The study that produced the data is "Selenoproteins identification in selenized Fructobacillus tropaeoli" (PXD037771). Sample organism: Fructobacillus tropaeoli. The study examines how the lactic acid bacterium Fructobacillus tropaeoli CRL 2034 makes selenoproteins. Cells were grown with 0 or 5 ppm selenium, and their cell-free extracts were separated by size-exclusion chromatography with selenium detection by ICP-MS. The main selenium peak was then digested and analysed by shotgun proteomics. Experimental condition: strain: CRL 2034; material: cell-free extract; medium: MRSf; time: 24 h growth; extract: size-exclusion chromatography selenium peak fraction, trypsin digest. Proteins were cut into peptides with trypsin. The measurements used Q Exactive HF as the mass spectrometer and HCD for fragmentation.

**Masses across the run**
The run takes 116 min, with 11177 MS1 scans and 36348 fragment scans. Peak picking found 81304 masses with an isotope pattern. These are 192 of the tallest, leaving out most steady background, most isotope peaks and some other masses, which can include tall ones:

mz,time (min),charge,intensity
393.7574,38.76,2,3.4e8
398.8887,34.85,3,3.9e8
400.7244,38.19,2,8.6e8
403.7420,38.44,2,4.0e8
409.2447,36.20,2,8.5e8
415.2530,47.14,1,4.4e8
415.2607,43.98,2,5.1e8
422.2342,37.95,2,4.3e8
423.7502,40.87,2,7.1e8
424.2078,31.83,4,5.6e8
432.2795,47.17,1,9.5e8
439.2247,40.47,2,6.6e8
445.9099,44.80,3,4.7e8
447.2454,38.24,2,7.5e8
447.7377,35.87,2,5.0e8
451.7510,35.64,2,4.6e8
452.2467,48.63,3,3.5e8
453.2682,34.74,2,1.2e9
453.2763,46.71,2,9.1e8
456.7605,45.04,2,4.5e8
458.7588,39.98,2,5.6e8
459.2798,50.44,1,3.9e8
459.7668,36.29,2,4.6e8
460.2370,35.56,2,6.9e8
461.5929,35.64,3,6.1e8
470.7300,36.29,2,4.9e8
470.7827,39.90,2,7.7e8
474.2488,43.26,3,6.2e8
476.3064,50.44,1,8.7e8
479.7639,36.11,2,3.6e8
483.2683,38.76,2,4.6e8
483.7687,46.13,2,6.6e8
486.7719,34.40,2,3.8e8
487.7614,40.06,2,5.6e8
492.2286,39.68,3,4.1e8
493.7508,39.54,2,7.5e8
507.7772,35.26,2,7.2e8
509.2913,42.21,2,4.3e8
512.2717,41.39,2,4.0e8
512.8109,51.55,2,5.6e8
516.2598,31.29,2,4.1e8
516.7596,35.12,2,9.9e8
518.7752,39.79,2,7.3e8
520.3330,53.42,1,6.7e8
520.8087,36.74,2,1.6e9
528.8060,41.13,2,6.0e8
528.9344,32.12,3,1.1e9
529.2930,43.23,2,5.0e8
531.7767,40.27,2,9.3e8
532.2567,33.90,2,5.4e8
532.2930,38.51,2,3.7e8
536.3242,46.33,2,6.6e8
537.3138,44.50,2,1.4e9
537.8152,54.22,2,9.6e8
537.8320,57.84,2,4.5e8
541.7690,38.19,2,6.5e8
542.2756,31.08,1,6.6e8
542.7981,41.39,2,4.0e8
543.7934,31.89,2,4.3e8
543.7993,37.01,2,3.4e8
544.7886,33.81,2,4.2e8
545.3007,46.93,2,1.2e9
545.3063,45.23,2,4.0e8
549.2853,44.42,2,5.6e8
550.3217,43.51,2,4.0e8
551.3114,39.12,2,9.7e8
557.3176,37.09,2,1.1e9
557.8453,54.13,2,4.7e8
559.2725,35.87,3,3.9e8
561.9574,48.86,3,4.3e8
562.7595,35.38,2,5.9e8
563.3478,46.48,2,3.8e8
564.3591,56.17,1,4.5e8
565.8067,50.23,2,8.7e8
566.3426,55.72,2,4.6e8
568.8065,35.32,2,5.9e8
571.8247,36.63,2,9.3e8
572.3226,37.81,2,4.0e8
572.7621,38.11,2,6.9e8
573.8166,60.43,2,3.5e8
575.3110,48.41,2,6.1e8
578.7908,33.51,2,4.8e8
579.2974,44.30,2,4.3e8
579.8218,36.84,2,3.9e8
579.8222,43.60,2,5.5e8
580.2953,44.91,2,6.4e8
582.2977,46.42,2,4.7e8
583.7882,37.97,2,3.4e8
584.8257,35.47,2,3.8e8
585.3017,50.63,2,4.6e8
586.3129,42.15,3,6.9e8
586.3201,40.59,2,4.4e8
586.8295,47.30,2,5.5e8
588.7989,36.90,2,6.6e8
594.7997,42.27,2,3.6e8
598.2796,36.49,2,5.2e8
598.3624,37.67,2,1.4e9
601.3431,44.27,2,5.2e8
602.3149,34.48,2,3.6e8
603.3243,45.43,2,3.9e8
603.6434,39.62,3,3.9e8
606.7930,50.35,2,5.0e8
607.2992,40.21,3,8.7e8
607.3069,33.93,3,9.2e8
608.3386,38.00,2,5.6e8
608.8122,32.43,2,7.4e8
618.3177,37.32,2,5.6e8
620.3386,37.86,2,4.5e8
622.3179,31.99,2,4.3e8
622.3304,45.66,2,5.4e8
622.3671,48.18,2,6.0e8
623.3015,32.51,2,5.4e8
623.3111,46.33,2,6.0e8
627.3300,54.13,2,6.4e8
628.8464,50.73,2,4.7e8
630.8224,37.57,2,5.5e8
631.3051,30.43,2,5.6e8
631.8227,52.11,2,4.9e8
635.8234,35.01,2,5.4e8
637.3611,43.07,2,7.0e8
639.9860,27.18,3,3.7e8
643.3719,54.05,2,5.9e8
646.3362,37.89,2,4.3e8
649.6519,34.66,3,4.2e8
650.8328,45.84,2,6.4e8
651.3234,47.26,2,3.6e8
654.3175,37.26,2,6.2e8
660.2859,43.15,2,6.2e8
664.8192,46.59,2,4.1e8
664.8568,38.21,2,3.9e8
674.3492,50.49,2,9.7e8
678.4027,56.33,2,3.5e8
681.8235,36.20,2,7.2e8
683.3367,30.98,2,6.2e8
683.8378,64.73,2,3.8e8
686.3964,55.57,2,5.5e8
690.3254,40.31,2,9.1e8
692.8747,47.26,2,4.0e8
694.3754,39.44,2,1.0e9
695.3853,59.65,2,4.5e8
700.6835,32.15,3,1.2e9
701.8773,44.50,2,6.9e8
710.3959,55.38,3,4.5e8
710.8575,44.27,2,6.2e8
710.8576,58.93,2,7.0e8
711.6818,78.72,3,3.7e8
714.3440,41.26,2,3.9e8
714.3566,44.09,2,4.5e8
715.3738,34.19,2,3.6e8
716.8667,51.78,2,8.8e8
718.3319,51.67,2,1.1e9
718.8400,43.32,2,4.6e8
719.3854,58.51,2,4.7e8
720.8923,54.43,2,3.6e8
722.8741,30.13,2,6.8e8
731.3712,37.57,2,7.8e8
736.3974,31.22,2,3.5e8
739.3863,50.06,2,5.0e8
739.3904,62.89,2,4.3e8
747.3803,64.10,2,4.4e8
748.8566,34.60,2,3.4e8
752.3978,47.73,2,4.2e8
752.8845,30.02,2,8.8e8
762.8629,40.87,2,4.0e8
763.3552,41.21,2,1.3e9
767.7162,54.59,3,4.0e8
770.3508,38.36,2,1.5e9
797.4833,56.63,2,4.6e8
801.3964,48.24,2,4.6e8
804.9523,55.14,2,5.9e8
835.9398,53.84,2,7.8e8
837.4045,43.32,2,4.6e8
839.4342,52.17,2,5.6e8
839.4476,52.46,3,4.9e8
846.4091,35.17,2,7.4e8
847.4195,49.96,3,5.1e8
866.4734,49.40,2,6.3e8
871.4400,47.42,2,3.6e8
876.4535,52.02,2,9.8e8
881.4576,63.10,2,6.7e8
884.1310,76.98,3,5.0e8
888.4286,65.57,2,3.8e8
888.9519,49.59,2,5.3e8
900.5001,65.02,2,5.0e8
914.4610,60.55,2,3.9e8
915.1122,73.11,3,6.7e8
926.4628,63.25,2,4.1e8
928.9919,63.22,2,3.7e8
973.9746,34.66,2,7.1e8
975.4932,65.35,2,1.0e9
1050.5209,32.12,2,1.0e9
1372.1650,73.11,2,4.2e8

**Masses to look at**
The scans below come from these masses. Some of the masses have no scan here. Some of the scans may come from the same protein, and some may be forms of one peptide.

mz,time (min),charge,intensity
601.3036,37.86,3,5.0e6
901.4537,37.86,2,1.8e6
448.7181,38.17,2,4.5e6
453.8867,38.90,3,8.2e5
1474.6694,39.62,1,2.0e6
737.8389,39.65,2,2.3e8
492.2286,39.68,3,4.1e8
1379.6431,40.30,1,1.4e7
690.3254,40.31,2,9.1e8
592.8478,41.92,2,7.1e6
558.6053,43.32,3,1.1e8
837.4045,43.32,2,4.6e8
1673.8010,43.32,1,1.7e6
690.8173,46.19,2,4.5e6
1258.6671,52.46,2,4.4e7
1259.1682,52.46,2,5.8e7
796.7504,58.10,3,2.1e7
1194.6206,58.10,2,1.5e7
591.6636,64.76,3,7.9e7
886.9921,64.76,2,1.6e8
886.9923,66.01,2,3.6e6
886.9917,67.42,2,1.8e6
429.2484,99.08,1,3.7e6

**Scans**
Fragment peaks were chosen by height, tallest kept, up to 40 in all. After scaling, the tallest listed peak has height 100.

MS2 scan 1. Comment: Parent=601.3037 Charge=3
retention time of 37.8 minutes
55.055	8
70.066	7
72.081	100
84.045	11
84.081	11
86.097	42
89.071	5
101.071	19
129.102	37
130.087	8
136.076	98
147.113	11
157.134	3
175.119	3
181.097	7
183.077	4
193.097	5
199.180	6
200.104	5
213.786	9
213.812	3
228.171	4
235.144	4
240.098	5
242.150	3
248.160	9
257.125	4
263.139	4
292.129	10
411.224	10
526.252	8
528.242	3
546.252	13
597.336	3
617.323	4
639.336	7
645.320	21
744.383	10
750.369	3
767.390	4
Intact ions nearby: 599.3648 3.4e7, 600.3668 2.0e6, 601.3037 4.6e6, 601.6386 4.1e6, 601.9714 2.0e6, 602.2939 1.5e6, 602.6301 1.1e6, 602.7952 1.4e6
Best hit: KGSDSAVVYQQLDYTK 99%
Source protein: D-lactate dehydrogenase (FTRO_0060350, A0A3F3HFV6)
Peak identities: 147.113 y1; 248.160 y2; 411.224 y3; 526.252 y4; 639.336 y5; 767.390 y6; 546.252 b6; 645.320 b7; 744.383 b8; 129.102 y1-H2O; 130.087 y1-NH3; 750.369 y6-NH3; 528.242 b6-H2O; 617.323 a7; 235.144 internal VY-CO; 242.150 internal QL; 257.125 internal QQ; 263.139 internal VY; 292.129 internal YQ; 72.081 V immonium; 84.045 Q-NH3 immonium; 84.081 K-NH3 immonium; 86.097 L/I immonium; 101.071 Q immonium; 136.076 Y immonium

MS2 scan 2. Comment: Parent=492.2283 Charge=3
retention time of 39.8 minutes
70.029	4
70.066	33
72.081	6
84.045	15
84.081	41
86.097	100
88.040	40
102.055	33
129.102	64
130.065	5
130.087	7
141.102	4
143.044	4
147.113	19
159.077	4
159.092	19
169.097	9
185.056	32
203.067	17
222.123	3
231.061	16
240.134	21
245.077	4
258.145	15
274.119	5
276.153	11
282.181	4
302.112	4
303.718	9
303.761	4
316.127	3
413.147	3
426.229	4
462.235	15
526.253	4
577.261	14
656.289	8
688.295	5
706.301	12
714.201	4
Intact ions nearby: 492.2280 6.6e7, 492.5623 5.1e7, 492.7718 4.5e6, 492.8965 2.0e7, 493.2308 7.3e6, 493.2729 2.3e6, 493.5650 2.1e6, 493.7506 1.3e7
Best hit: DDEKPALEDWEK 99%
Source protein: D-lactate dehydrogenase (FTRO_0060350, A0A3F3HFV6)
Peak identities: 147.113 y1; 276.153 y2; 462.235 y3; 577.261 y4; 706.301 y5; 231.061 b2; 656.289 b6; 129.102 y1-H2O; 130.087 y1-NH3; 258.145 y2-H2O; 688.295 y5-H2O; 88.040 a1; 203.067 a2; 141.102 internal PA-CO; 169.097 internal PA; 245.077 internal DE; 274.119 internal DW-CO; 282.181 internal PAL; 302.112 internal DW; 316.127 internal WE; 526.253 internal PALED; 70.066 P immonium; 84.045 E-H2O immonium; 84.081 K-NH3 immonium; 86.097 L/I immonium; 102.055 E immonium; 159.092 W immonium

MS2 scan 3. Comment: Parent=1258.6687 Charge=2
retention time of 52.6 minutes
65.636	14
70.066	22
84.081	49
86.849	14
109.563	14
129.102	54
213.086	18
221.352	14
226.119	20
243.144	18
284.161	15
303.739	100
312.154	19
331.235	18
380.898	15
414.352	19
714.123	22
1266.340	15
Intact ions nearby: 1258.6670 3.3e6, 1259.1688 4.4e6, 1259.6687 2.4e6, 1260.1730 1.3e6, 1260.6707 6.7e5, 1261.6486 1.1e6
Best hit: KNPDVTVGYTQELLTPETAQLAK 60%
Source protein: D-lactate dehydrogenase (FTRO_0060350, A0A3F3HFV6), if the peptide is right
Peak identities: 331.235 y3; 243.144 b2; 129.102 y1-H2O; 226.119 b2-NH3; 70.066 P immonium; 84.081 K-NH3 immonium

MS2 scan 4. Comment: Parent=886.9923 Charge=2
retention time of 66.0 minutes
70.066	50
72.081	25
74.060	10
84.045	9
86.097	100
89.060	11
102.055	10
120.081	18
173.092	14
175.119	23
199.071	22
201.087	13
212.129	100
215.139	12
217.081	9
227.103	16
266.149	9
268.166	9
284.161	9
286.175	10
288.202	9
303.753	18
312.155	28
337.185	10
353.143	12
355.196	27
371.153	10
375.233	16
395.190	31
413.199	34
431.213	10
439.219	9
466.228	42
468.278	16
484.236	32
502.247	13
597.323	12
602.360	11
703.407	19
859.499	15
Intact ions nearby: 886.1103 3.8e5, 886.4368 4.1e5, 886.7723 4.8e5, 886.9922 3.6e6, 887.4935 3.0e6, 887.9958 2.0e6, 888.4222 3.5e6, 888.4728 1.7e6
Best hit: ESLTALAEVGVTNLSLR 99%
Source protein: D-lactate dehydrogenase (FTRO_0060350, A0A3F3HFV6)
Peak identities: 175.119 y1; 288.202 y2; 375.233 y3; 602.360 y5; 703.407 y6; 859.499 y8; 217.081 b2; 431.213 b4; 502.247 b5; 199.071 b2-H2O; 312.155 b3-H2O; 413.199 b4-H2O; 484.236 b5-H2O; 597.323 b6-H2O; 102.055 a1; 173.092 internal TA; 201.087 internal AE; 215.139 internal LT; 268.166 internal LTA-H2O; 286.175 internal LTA; 72.081 V immonium; 74.060 T immonium; 84.045 E-H2O immonium; 86.097 L/I immonium

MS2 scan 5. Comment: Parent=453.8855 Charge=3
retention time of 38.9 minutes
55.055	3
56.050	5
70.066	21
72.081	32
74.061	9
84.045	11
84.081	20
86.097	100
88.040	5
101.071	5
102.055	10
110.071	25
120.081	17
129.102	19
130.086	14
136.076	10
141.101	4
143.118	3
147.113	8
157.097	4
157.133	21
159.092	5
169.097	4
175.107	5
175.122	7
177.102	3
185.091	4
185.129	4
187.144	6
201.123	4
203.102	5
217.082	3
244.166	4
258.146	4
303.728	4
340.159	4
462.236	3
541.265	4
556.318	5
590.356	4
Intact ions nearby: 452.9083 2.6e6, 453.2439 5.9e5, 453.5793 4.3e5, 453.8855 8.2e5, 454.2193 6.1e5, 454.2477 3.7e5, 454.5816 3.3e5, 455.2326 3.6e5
Best hit: DEKPALEDWEK 25%
Source protein: D-lactate dehydrogenase (FTRO_0060350, A0A3F3HFV6), if the peptide is right
Peak identities: 147.113 y1; 74.061 y1++; 462.236 y3; 541.265 b5; 129.102 y1-H2O; 130.086 y1-NH3; 258.146 y2-H2O; 88.040 a1; 217.082 a2; 141.101 internal PA-CO; 157.133 internal AL-CO; 169.097 internal PA; 185.129 internal AL; 70.066 P immonium; 84.045 E-H2O immonium; 84.081 K-NH3 immonium; 86.097 L/I immonium; 102.055 E immonium; 159.092 W immonium

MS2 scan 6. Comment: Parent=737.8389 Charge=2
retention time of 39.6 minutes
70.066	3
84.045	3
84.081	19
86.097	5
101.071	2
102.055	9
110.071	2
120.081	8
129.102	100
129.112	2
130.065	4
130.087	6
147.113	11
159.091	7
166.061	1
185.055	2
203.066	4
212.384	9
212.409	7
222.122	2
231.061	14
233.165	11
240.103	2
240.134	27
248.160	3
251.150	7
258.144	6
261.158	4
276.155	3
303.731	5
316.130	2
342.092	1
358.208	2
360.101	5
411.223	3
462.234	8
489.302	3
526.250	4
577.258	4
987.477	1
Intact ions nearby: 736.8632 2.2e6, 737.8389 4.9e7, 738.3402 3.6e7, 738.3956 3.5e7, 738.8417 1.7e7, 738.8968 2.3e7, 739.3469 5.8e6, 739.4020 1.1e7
The same neutral mass as scan 2, in a different charge state and at about the same time. Shared peaks include scan 2's b2, y1, y2, y3 and y4.
Best hit: DDEKPALEDWEK 99%
Source protein: D-lactate dehydrogenase (FTRO_0060350, A0A3F3HFV6)
Peak identities: 147.113 y1; 276.155 y2; 462.234 y3; 577.258 y4; 987.477 y8; 231.061 b2; 360.101 b3; 129.102 y1-H2O; 130.087 y1-NH3; 258.144 y2-H2O; 342.092 b3-H2O; 203.066 a2; 411.223 internal PALE; 526.250 internal PALED; 70.066 P immonium; 84.045 E-H2O immonium; 84.081 K-NH3 immonium; 86.097 L/I immonium; 102.055 E immonium; 159.091 W immonium

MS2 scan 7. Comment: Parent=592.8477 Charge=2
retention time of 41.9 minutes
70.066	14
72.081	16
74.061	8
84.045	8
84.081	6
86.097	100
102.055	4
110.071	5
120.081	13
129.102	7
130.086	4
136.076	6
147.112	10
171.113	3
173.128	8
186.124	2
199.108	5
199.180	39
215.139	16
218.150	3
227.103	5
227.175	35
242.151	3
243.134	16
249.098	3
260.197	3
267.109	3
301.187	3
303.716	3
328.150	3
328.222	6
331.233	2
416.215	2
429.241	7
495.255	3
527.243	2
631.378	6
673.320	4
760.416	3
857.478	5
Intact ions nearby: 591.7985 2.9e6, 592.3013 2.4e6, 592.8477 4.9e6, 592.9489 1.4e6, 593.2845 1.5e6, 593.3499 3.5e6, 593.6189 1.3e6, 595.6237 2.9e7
Best hit: LLTPETAQLAK 99%
Source protein: D-lactate dehydrogenase (FTRO_0060350, A0A3F3HFV6)
Peak identities: 147.112 y1; 218.150 y2; 331.233 y3; 631.378 y6; 760.416 y7; 857.478 y8; 429.241 y8++; 227.175 b2; 328.222 b3; 129.102 y1-H2O; 130.086 y1-NH3; 199.180 a2; 171.113 internal TP-CO; 199.108 internal TP; 215.139 internal LT; 227.103 internal PE; 242.151 internal QL; 328.150 internal TPE; 527.243 internal PETAQ; 70.066 P immonium; 74.061 T immonium; 84.045 E-H2O immonium; 84.081 K-NH3 immonium; 86.097 L/I immonium; 102.055 E immonium

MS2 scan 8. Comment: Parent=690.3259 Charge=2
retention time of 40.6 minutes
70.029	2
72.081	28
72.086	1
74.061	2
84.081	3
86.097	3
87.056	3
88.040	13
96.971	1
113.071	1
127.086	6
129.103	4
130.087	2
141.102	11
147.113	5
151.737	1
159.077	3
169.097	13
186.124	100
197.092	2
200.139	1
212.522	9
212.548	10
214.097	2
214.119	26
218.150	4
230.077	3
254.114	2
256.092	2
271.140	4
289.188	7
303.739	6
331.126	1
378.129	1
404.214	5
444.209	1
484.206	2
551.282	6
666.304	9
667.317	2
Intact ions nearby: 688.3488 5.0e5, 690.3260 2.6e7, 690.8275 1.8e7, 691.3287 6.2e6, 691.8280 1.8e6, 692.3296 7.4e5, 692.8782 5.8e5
Best hit: NVGTDNIDFDAAK 99%
Source protein: D-lactate dehydrogenase (FTRO_0060350, A0A3F3HFV6)
Peak identities: 147.113 y1; 218.150 y2; 289.188 y3; 404.214 y4; 551.282 y5; 666.304 y6; 214.119 b2; 271.140 b3; 129.103 y1-H2O; 130.087 y1-NH3; 200.139 y2-H2O; 197.092 b2-NH3; 254.114 b3-NH3; 87.056 a1; 186.124 a2; 159.077 internal GT; 230.077 internal DN; 331.126 internal TDN; 378.129 internal DFD; 444.209 internal TDNI; 72.081 V immonium; 74.061 T immonium; 84.081 K-NH3 immonium; 86.097 L/I immonium; 88.040 D immonium

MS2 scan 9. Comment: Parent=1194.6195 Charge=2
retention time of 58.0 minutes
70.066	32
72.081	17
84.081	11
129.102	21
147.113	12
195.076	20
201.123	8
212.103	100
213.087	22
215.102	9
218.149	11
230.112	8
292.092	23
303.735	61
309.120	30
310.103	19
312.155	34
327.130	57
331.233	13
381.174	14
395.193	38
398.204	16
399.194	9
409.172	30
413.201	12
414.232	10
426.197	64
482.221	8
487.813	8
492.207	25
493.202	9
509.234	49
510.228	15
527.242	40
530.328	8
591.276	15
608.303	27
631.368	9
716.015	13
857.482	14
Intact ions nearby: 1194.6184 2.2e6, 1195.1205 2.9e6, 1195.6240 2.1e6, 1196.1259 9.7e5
Compared with scan 7, this peptide measures about 1203.54 Da heavier. Recurring here: that scan's y1, y2, y3, y6 and y8.
Best hit: NPDVTVGYTQELLTPETAQLAK 90%
Source protein: D-lactate dehydrogenase (FTRO_0060350, A0A3F3HFV6)
Peak identities: 147.113 y1; 218.149 y2; 331.233 y3; 530.328 y5; 631.368 y6; 857.482 y8; 212.103 b2; 327.130 b3; 426.197 b4; 527.242 b5; 129.102 y1-H2O; 201.123 y2-NH3; 195.076 b2-NH3; 309.120 b3-H2O; 310.103 b3-NH3; 409.172 b4-NH3; 509.234 b5-H2O; 608.303 b6-H2O; 398.204 a4; 213.087 internal PD; 215.102 internal DV; 230.112 internal TQ; 312.155 internal PDV; 413.201 internal PDVT; 414.232 internal TAQL; 70.066 P immonium; 72.081 V immonium; 84.081 K-NH3 immonium

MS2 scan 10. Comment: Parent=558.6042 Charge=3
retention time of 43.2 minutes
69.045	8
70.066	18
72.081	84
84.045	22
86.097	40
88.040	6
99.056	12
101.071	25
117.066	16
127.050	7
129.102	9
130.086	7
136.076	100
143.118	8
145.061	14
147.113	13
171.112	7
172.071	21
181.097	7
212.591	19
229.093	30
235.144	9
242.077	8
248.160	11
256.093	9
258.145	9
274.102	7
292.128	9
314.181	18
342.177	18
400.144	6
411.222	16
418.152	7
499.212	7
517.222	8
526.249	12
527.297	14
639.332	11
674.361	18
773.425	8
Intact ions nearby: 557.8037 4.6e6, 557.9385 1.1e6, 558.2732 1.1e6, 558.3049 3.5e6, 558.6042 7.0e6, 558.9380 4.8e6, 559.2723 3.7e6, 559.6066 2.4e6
Relative to scan 1, this peptide measures about 128.10 Da lighter. Shared peaks include that scan's y1, y2, y3, y4 and y5. Moved by the same mass: scan 1's b6 to 418.152 (b5 here), b7 to 517.222 (b6 here).
Best hit: GSDSAVVYQQLDYTK 99%
Source protein: D-lactate dehydrogenase (FTRO_0060350, A0A3F3HFV6)
Peak identities: 147.113 y1; 248.160 y2; 411.222 y3; 526.249 y4; 639.332 y5; 145.061 b2; 418.152 b5; 517.222 b6; 129.102 y1-H2O; 130.086 y1-NH3; 127.050 b2-H2O; 242.077 b3-H2O; 400.144 b5-H2O; 499.212 b6-H2O; 117.066 a2; 143.118 internal AV-CO; 171.112 internal AV; 256.093 internal DSA-H2O; 258.145 internal SAV; 274.102 internal DSA; 292.128 internal YQ; 72.081 V immonium; 84.045 Q-NH3 immonium; 86.097 L/I immonium; 88.040 D immonium; 101.071 Q immonium; 136.076 Y immonium

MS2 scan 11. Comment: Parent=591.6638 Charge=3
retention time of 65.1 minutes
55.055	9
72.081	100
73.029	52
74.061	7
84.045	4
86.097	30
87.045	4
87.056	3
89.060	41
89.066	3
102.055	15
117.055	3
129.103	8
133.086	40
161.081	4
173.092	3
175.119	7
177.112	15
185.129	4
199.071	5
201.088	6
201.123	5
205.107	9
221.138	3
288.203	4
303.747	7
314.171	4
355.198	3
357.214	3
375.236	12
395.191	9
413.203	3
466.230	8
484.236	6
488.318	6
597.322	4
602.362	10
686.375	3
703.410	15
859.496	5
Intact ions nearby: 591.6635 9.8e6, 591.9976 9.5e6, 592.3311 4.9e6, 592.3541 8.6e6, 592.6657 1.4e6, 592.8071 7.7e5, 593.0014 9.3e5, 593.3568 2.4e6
The same neutral mass as scan 4, at another charge. The peaks in common include that scan's y1, y2, y3, y5, y6 and y8.
Best hit: ESLTALAEVGVTNLSLR 99%
Source protein: D-lactate dehydrogenase (FTRO_0060350, A0A3F3HFV6)
Peak identities: 175.119 y1; 288.203 y2; 375.236 y3; 488.318 y4; 602.362 y5; 703.410 y6; 859.496 y8; 686.375 b7; 199.071 b2-H2O; 413.203 b4-H2O; 484.236 b5-H2O; 597.322 b6-H2O; 102.055 a1; 173.092 internal TA; 185.129 internal AL; 201.088 internal AE; 201.123 internal SL; 314.171 internal LAE; 357.214 internal TALA; 72.081 V immonium; 74.061 T immonium; 84.045 E-H2O immonium; 86.097 L/I immonium; 87.056 N immonium

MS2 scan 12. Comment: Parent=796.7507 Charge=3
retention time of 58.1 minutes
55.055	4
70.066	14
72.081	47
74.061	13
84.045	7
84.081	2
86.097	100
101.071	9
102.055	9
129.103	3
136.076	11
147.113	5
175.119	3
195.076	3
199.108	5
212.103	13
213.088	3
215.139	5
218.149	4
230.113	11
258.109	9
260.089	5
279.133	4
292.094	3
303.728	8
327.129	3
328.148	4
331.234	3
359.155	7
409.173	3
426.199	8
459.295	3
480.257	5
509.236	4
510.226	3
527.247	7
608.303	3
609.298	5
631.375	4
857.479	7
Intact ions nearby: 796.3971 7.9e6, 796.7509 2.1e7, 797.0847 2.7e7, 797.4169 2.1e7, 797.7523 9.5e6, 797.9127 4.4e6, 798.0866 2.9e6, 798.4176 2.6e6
Same neutral mass as scan 9, at another charge and at about the same time. The peaks in common include scan 9's b3, b4, b5, y1, y2, y3, y6 and y8.
Best hit: NPDVTVGYTQELLTPETAQLAK 90%
Source protein: D-lactate dehydrogenase (FTRO_0060350, A0A3F3HFV6)
Peak identities: 147.113 y1; 74.061 y1++; 218.149 y2; 331.234 y3; 459.295 y4; 631.375 y6; 857.479 y8; 212.103 b2; 327.129 b3; 426.199 b4; 527.247 b5; 129.103 y1-H2O; 195.076 b2-NH3; 409.173 b4-NH3; 509.236 b5-H2O; 510.226 b5-NH3; 608.303 b6-H2O; 609.298 b6-NH3; 199.108 internal TP; 213.088 internal PD; 215.139 internal LT; 230.113 internal TQ; 258.109 internal QE; 328.148 internal TPE; 359.155 internal TQE; 70.066 P immonium; 72.081 V immonium; 84.045 E-H2O immonium; 84.081 K-NH3 immonium; 86.097 L/I immonium; 101.071 Q immonium; 102.055 E immonium; 136.076 Y immonium

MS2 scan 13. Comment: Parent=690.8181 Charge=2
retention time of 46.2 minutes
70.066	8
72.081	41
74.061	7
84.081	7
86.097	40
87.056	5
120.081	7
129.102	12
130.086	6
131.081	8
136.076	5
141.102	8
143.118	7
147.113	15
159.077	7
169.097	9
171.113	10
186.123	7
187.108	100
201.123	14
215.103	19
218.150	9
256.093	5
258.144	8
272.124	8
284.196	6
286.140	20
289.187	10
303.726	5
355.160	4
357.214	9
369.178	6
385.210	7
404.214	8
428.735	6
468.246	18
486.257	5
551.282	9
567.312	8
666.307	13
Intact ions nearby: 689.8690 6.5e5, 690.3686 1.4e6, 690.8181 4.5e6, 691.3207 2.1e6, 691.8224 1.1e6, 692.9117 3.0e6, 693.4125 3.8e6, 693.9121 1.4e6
Relative to scan 8, the neutral mass is about 0.98 Da heavier. The peaks in common include that scan's y1, y2, y3, y4, y5 and y6. Shifted by that mass: that scan's b2 to 215.103, b3 to 272.124.
Best hit: N[Deamidated]VGTDNIDFDAAK 99%
Source protein: D-lactate dehydrogenase (FTRO_0060350, A0A3F3HFV6)
Peak identities: 147.113 y1; 218.150 y2; 289.187 y3; 404.214 y4; 551.282 y5; 666.307 y6; 215.103 b2; 272.124 b3; 129.102 y1-H2O; 130.086 y1-NH3; 201.123 y2-NH3; 355.160 b4-H2O; 187.108 a2; 131.081 internal GT-CO; 159.077 internal GT; 258.144 internal VGT; 72.081 V immonium; 74.061 T immonium; 84.081 K-NH3 immonium; 86.097 L/I immonium; 87.056 N immonium; 120.081 F immonium

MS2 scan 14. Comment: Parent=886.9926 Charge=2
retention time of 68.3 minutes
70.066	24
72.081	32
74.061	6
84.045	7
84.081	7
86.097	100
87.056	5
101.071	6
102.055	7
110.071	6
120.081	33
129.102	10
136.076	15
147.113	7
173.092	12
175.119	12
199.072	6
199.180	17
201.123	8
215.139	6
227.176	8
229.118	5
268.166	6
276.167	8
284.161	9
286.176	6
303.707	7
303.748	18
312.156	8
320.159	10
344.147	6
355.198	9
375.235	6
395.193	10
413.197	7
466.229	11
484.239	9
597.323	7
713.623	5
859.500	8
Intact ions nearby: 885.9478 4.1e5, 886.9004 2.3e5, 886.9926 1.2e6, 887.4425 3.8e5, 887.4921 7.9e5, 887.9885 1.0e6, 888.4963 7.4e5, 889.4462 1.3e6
The same precursor as scan 4, but 2 min later. Shared peaks include scan 4's y1, y3 and y8.
Best hit: ESLTALAEVGVTNLSLR 60%
Source protein: D-lactate dehydrogenase (FTRO_0060350, A0A3F3HFV6), if the peptide is right
Peak identities: 175.119 y1; 375.235 y3; 859.500 y8; 199.072 b2-H2O; 312.156 b3-H2O; 413.197 b4-H2O; 484.239 b5-H2O; 597.323 b6-H2O; 102.055 a1; 173.092 internal TA; 201.123 internal SL; 215.139 internal LT; 229.118 internal EV; 268.166 internal LTA-H2O; 286.176 internal LTA; 72.081 V immonium; 74.061 T immonium; 84.045 E-H2O immonium; 86.097 L/I immonium; 87.056 N immonium

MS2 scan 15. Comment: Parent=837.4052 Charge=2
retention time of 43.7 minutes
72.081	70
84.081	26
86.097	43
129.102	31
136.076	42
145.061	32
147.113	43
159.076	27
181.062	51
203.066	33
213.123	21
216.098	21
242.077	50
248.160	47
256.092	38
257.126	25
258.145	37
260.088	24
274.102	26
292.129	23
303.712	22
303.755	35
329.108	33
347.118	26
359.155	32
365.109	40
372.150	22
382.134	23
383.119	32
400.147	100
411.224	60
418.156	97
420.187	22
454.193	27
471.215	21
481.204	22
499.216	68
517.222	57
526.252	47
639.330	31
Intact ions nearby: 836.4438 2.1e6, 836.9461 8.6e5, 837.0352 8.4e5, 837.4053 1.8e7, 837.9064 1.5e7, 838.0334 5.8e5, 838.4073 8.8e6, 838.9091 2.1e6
Same neutral mass as scan 10, in a different charge state and at about the same time. Recurring here: scan 10's b2, b5, b6, y1, y2, y3, y4 and y5.
Best hit: GSDSAVVYQQLDYTK 99%
Source protein: D-lactate dehydrogenase (FTRO_0060350, A0A3F3HFV6)
Peak identities: 147.113 y1; 248.160 y2; 411.224 y3; 526.252 y4; 639.330 y5; 145.061 b2; 260.088 b3; 347.118 b4; 418.156 b5; 517.222 b6; 129.102 y1-H2O; 242.077 b3-H2O; 329.108 b4-H2O; 400.147 b5-H2O; 499.216 b6-H2O; 159.076 internal SA; 203.066 internal SD; 256.092 internal DSA-H2O; 257.126 internal QQ; 258.145 internal SAV; 274.102 internal DSA; 292.129 internal YQ; 420.187 internal YQQ; 72.081 V immonium; 84.081 K-NH3 immonium; 86.097 L/I immonium; 136.076 Y immonium

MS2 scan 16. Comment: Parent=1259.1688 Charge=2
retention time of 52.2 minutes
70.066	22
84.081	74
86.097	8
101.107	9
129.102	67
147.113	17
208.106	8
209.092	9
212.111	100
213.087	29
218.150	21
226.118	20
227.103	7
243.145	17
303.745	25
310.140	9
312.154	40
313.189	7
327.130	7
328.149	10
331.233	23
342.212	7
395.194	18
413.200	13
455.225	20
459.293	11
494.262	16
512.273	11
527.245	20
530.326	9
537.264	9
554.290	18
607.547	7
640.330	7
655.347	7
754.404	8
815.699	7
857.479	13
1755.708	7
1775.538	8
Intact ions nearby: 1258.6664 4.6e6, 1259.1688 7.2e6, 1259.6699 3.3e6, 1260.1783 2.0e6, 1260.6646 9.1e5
Best hit: KNPDVTVGYTQELLTPETAQLAK selected as M+1 99%
Source protein: D-lactate dehydrogenase (FTRO_0060350, A0A3F3HFV6)
Peak identities: 147.113 y1; 218.150 y2; 331.233 y3; 459.293 y4; 530.326 y5; 857.479 y8; 243.145 b2; 455.225 b4; 554.290 b5; 655.347 b6; 754.404 b7; 129.102 y1-H2O; 226.118 b2-NH3; 537.264 b5-NH3; 101.107 a1; 310.140 internal TPE-H2O; 312.154 internal PDV; 313.189 internal AQL; 327.130 internal NPD; 328.149 internal TPE; 413.200 internal PDVT; 512.273 internal PDVTV; 527.245 internal PETAQ; 640.330 internal PETAQL; 70.066 P immonium; 84.081 K-NH3 immonium; 86.097 L/I immonium

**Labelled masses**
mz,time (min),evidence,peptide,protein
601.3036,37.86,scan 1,KGSDSAVVYQQLDYTK,D-lactate dehydrogenase (A0A3F3HFV6)
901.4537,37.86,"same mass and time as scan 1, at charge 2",KGSDSAVVYQQLDYTK,D-lactate dehydrogenase (A0A3F3HFV6)
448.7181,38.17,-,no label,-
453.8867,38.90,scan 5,DEKPALEDWEK (only a guess),"D-lactate dehydrogenase (A0A3F3HFV6), if the peptide is right"
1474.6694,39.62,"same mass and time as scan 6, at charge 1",DDEKPALEDWEK,D-lactate dehydrogenase (A0A3F3HFV6)
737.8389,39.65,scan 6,DDEKPALEDWEK,D-lactate dehydrogenase (A0A3F3HFV6)
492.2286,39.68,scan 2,DDEKPALEDWEK,D-lactate dehydrogenase (A0A3F3HFV6)
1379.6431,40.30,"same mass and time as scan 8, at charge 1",NVGTDNIDFDAAK,D-lactate dehydrogenase (A0A3F3HFV6)
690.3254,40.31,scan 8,NVGTDNIDFDAAK,D-lactate dehydrogenase (A0A3F3HFV6)
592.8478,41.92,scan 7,LLTPETAQLAK,D-lactate dehydrogenase (A0A3F3HFV6)
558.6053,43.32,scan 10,GSDSAVVYQQLDYTK,D-lactate dehydrogenase (A0A3F3HFV6)
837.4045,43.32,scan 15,GSDSAVVYQQLDYTK,D-lactate dehydrogenase (A0A3F3HFV6)
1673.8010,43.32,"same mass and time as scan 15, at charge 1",GSDSAVVYQQLDYTK,D-lactate dehydrogenase (A0A3F3HFV6)
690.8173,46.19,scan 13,N[Deamidated]VGTDNIDFDAAK,D-lactate dehydrogenase (A0A3F3HFV6)
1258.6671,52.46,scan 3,KNPDVTVGYTQELLTPETAQLAK (uncertain),"D-lactate dehydrogenase (A0A3F3HFV6), if the peptide is right"
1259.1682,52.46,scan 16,KNPDVTVGYTQELLTPETAQLAK selected as M+1,D-lactate dehydrogenase (A0A3F3HFV6)
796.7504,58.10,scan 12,NPDVTVGYTQELLTPETAQLAK,D-lactate dehydrogenase (A0A3F3HFV6)
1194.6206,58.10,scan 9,NPDVTVGYTQELLTPETAQLAK,D-lactate dehydrogenase (A0A3F3HFV6)
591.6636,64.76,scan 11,ESLTALAEVGVTNLSLR,D-lactate dehydrogenase (A0A3F3HFV6)
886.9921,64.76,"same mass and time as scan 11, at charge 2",ESLTALAEVGVTNLSLR,D-lactate dehydrogenase (A0A3F3HFV6)
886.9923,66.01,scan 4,ESLTALAEVGVTNLSLR,D-lactate dehydrogenase (A0A3F3HFV6)
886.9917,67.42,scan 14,ESLTALAEVGVTNLSLR (uncertain),"D-lactate dehydrogenase (A0A3F3HFV6), if the peptide is right"
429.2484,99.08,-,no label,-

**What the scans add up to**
- Scans 1, 2, 4, 6, 7, 8, 9, 10, 11, 12, 13, 15 and 16: 8 peptides of D-lactate dehydrogenase (FTRO_0060350, A0A3F3HFV6). These scans cover residues 10-89 of its 331 residues. Scans 3, 5 and 14 may belong here too.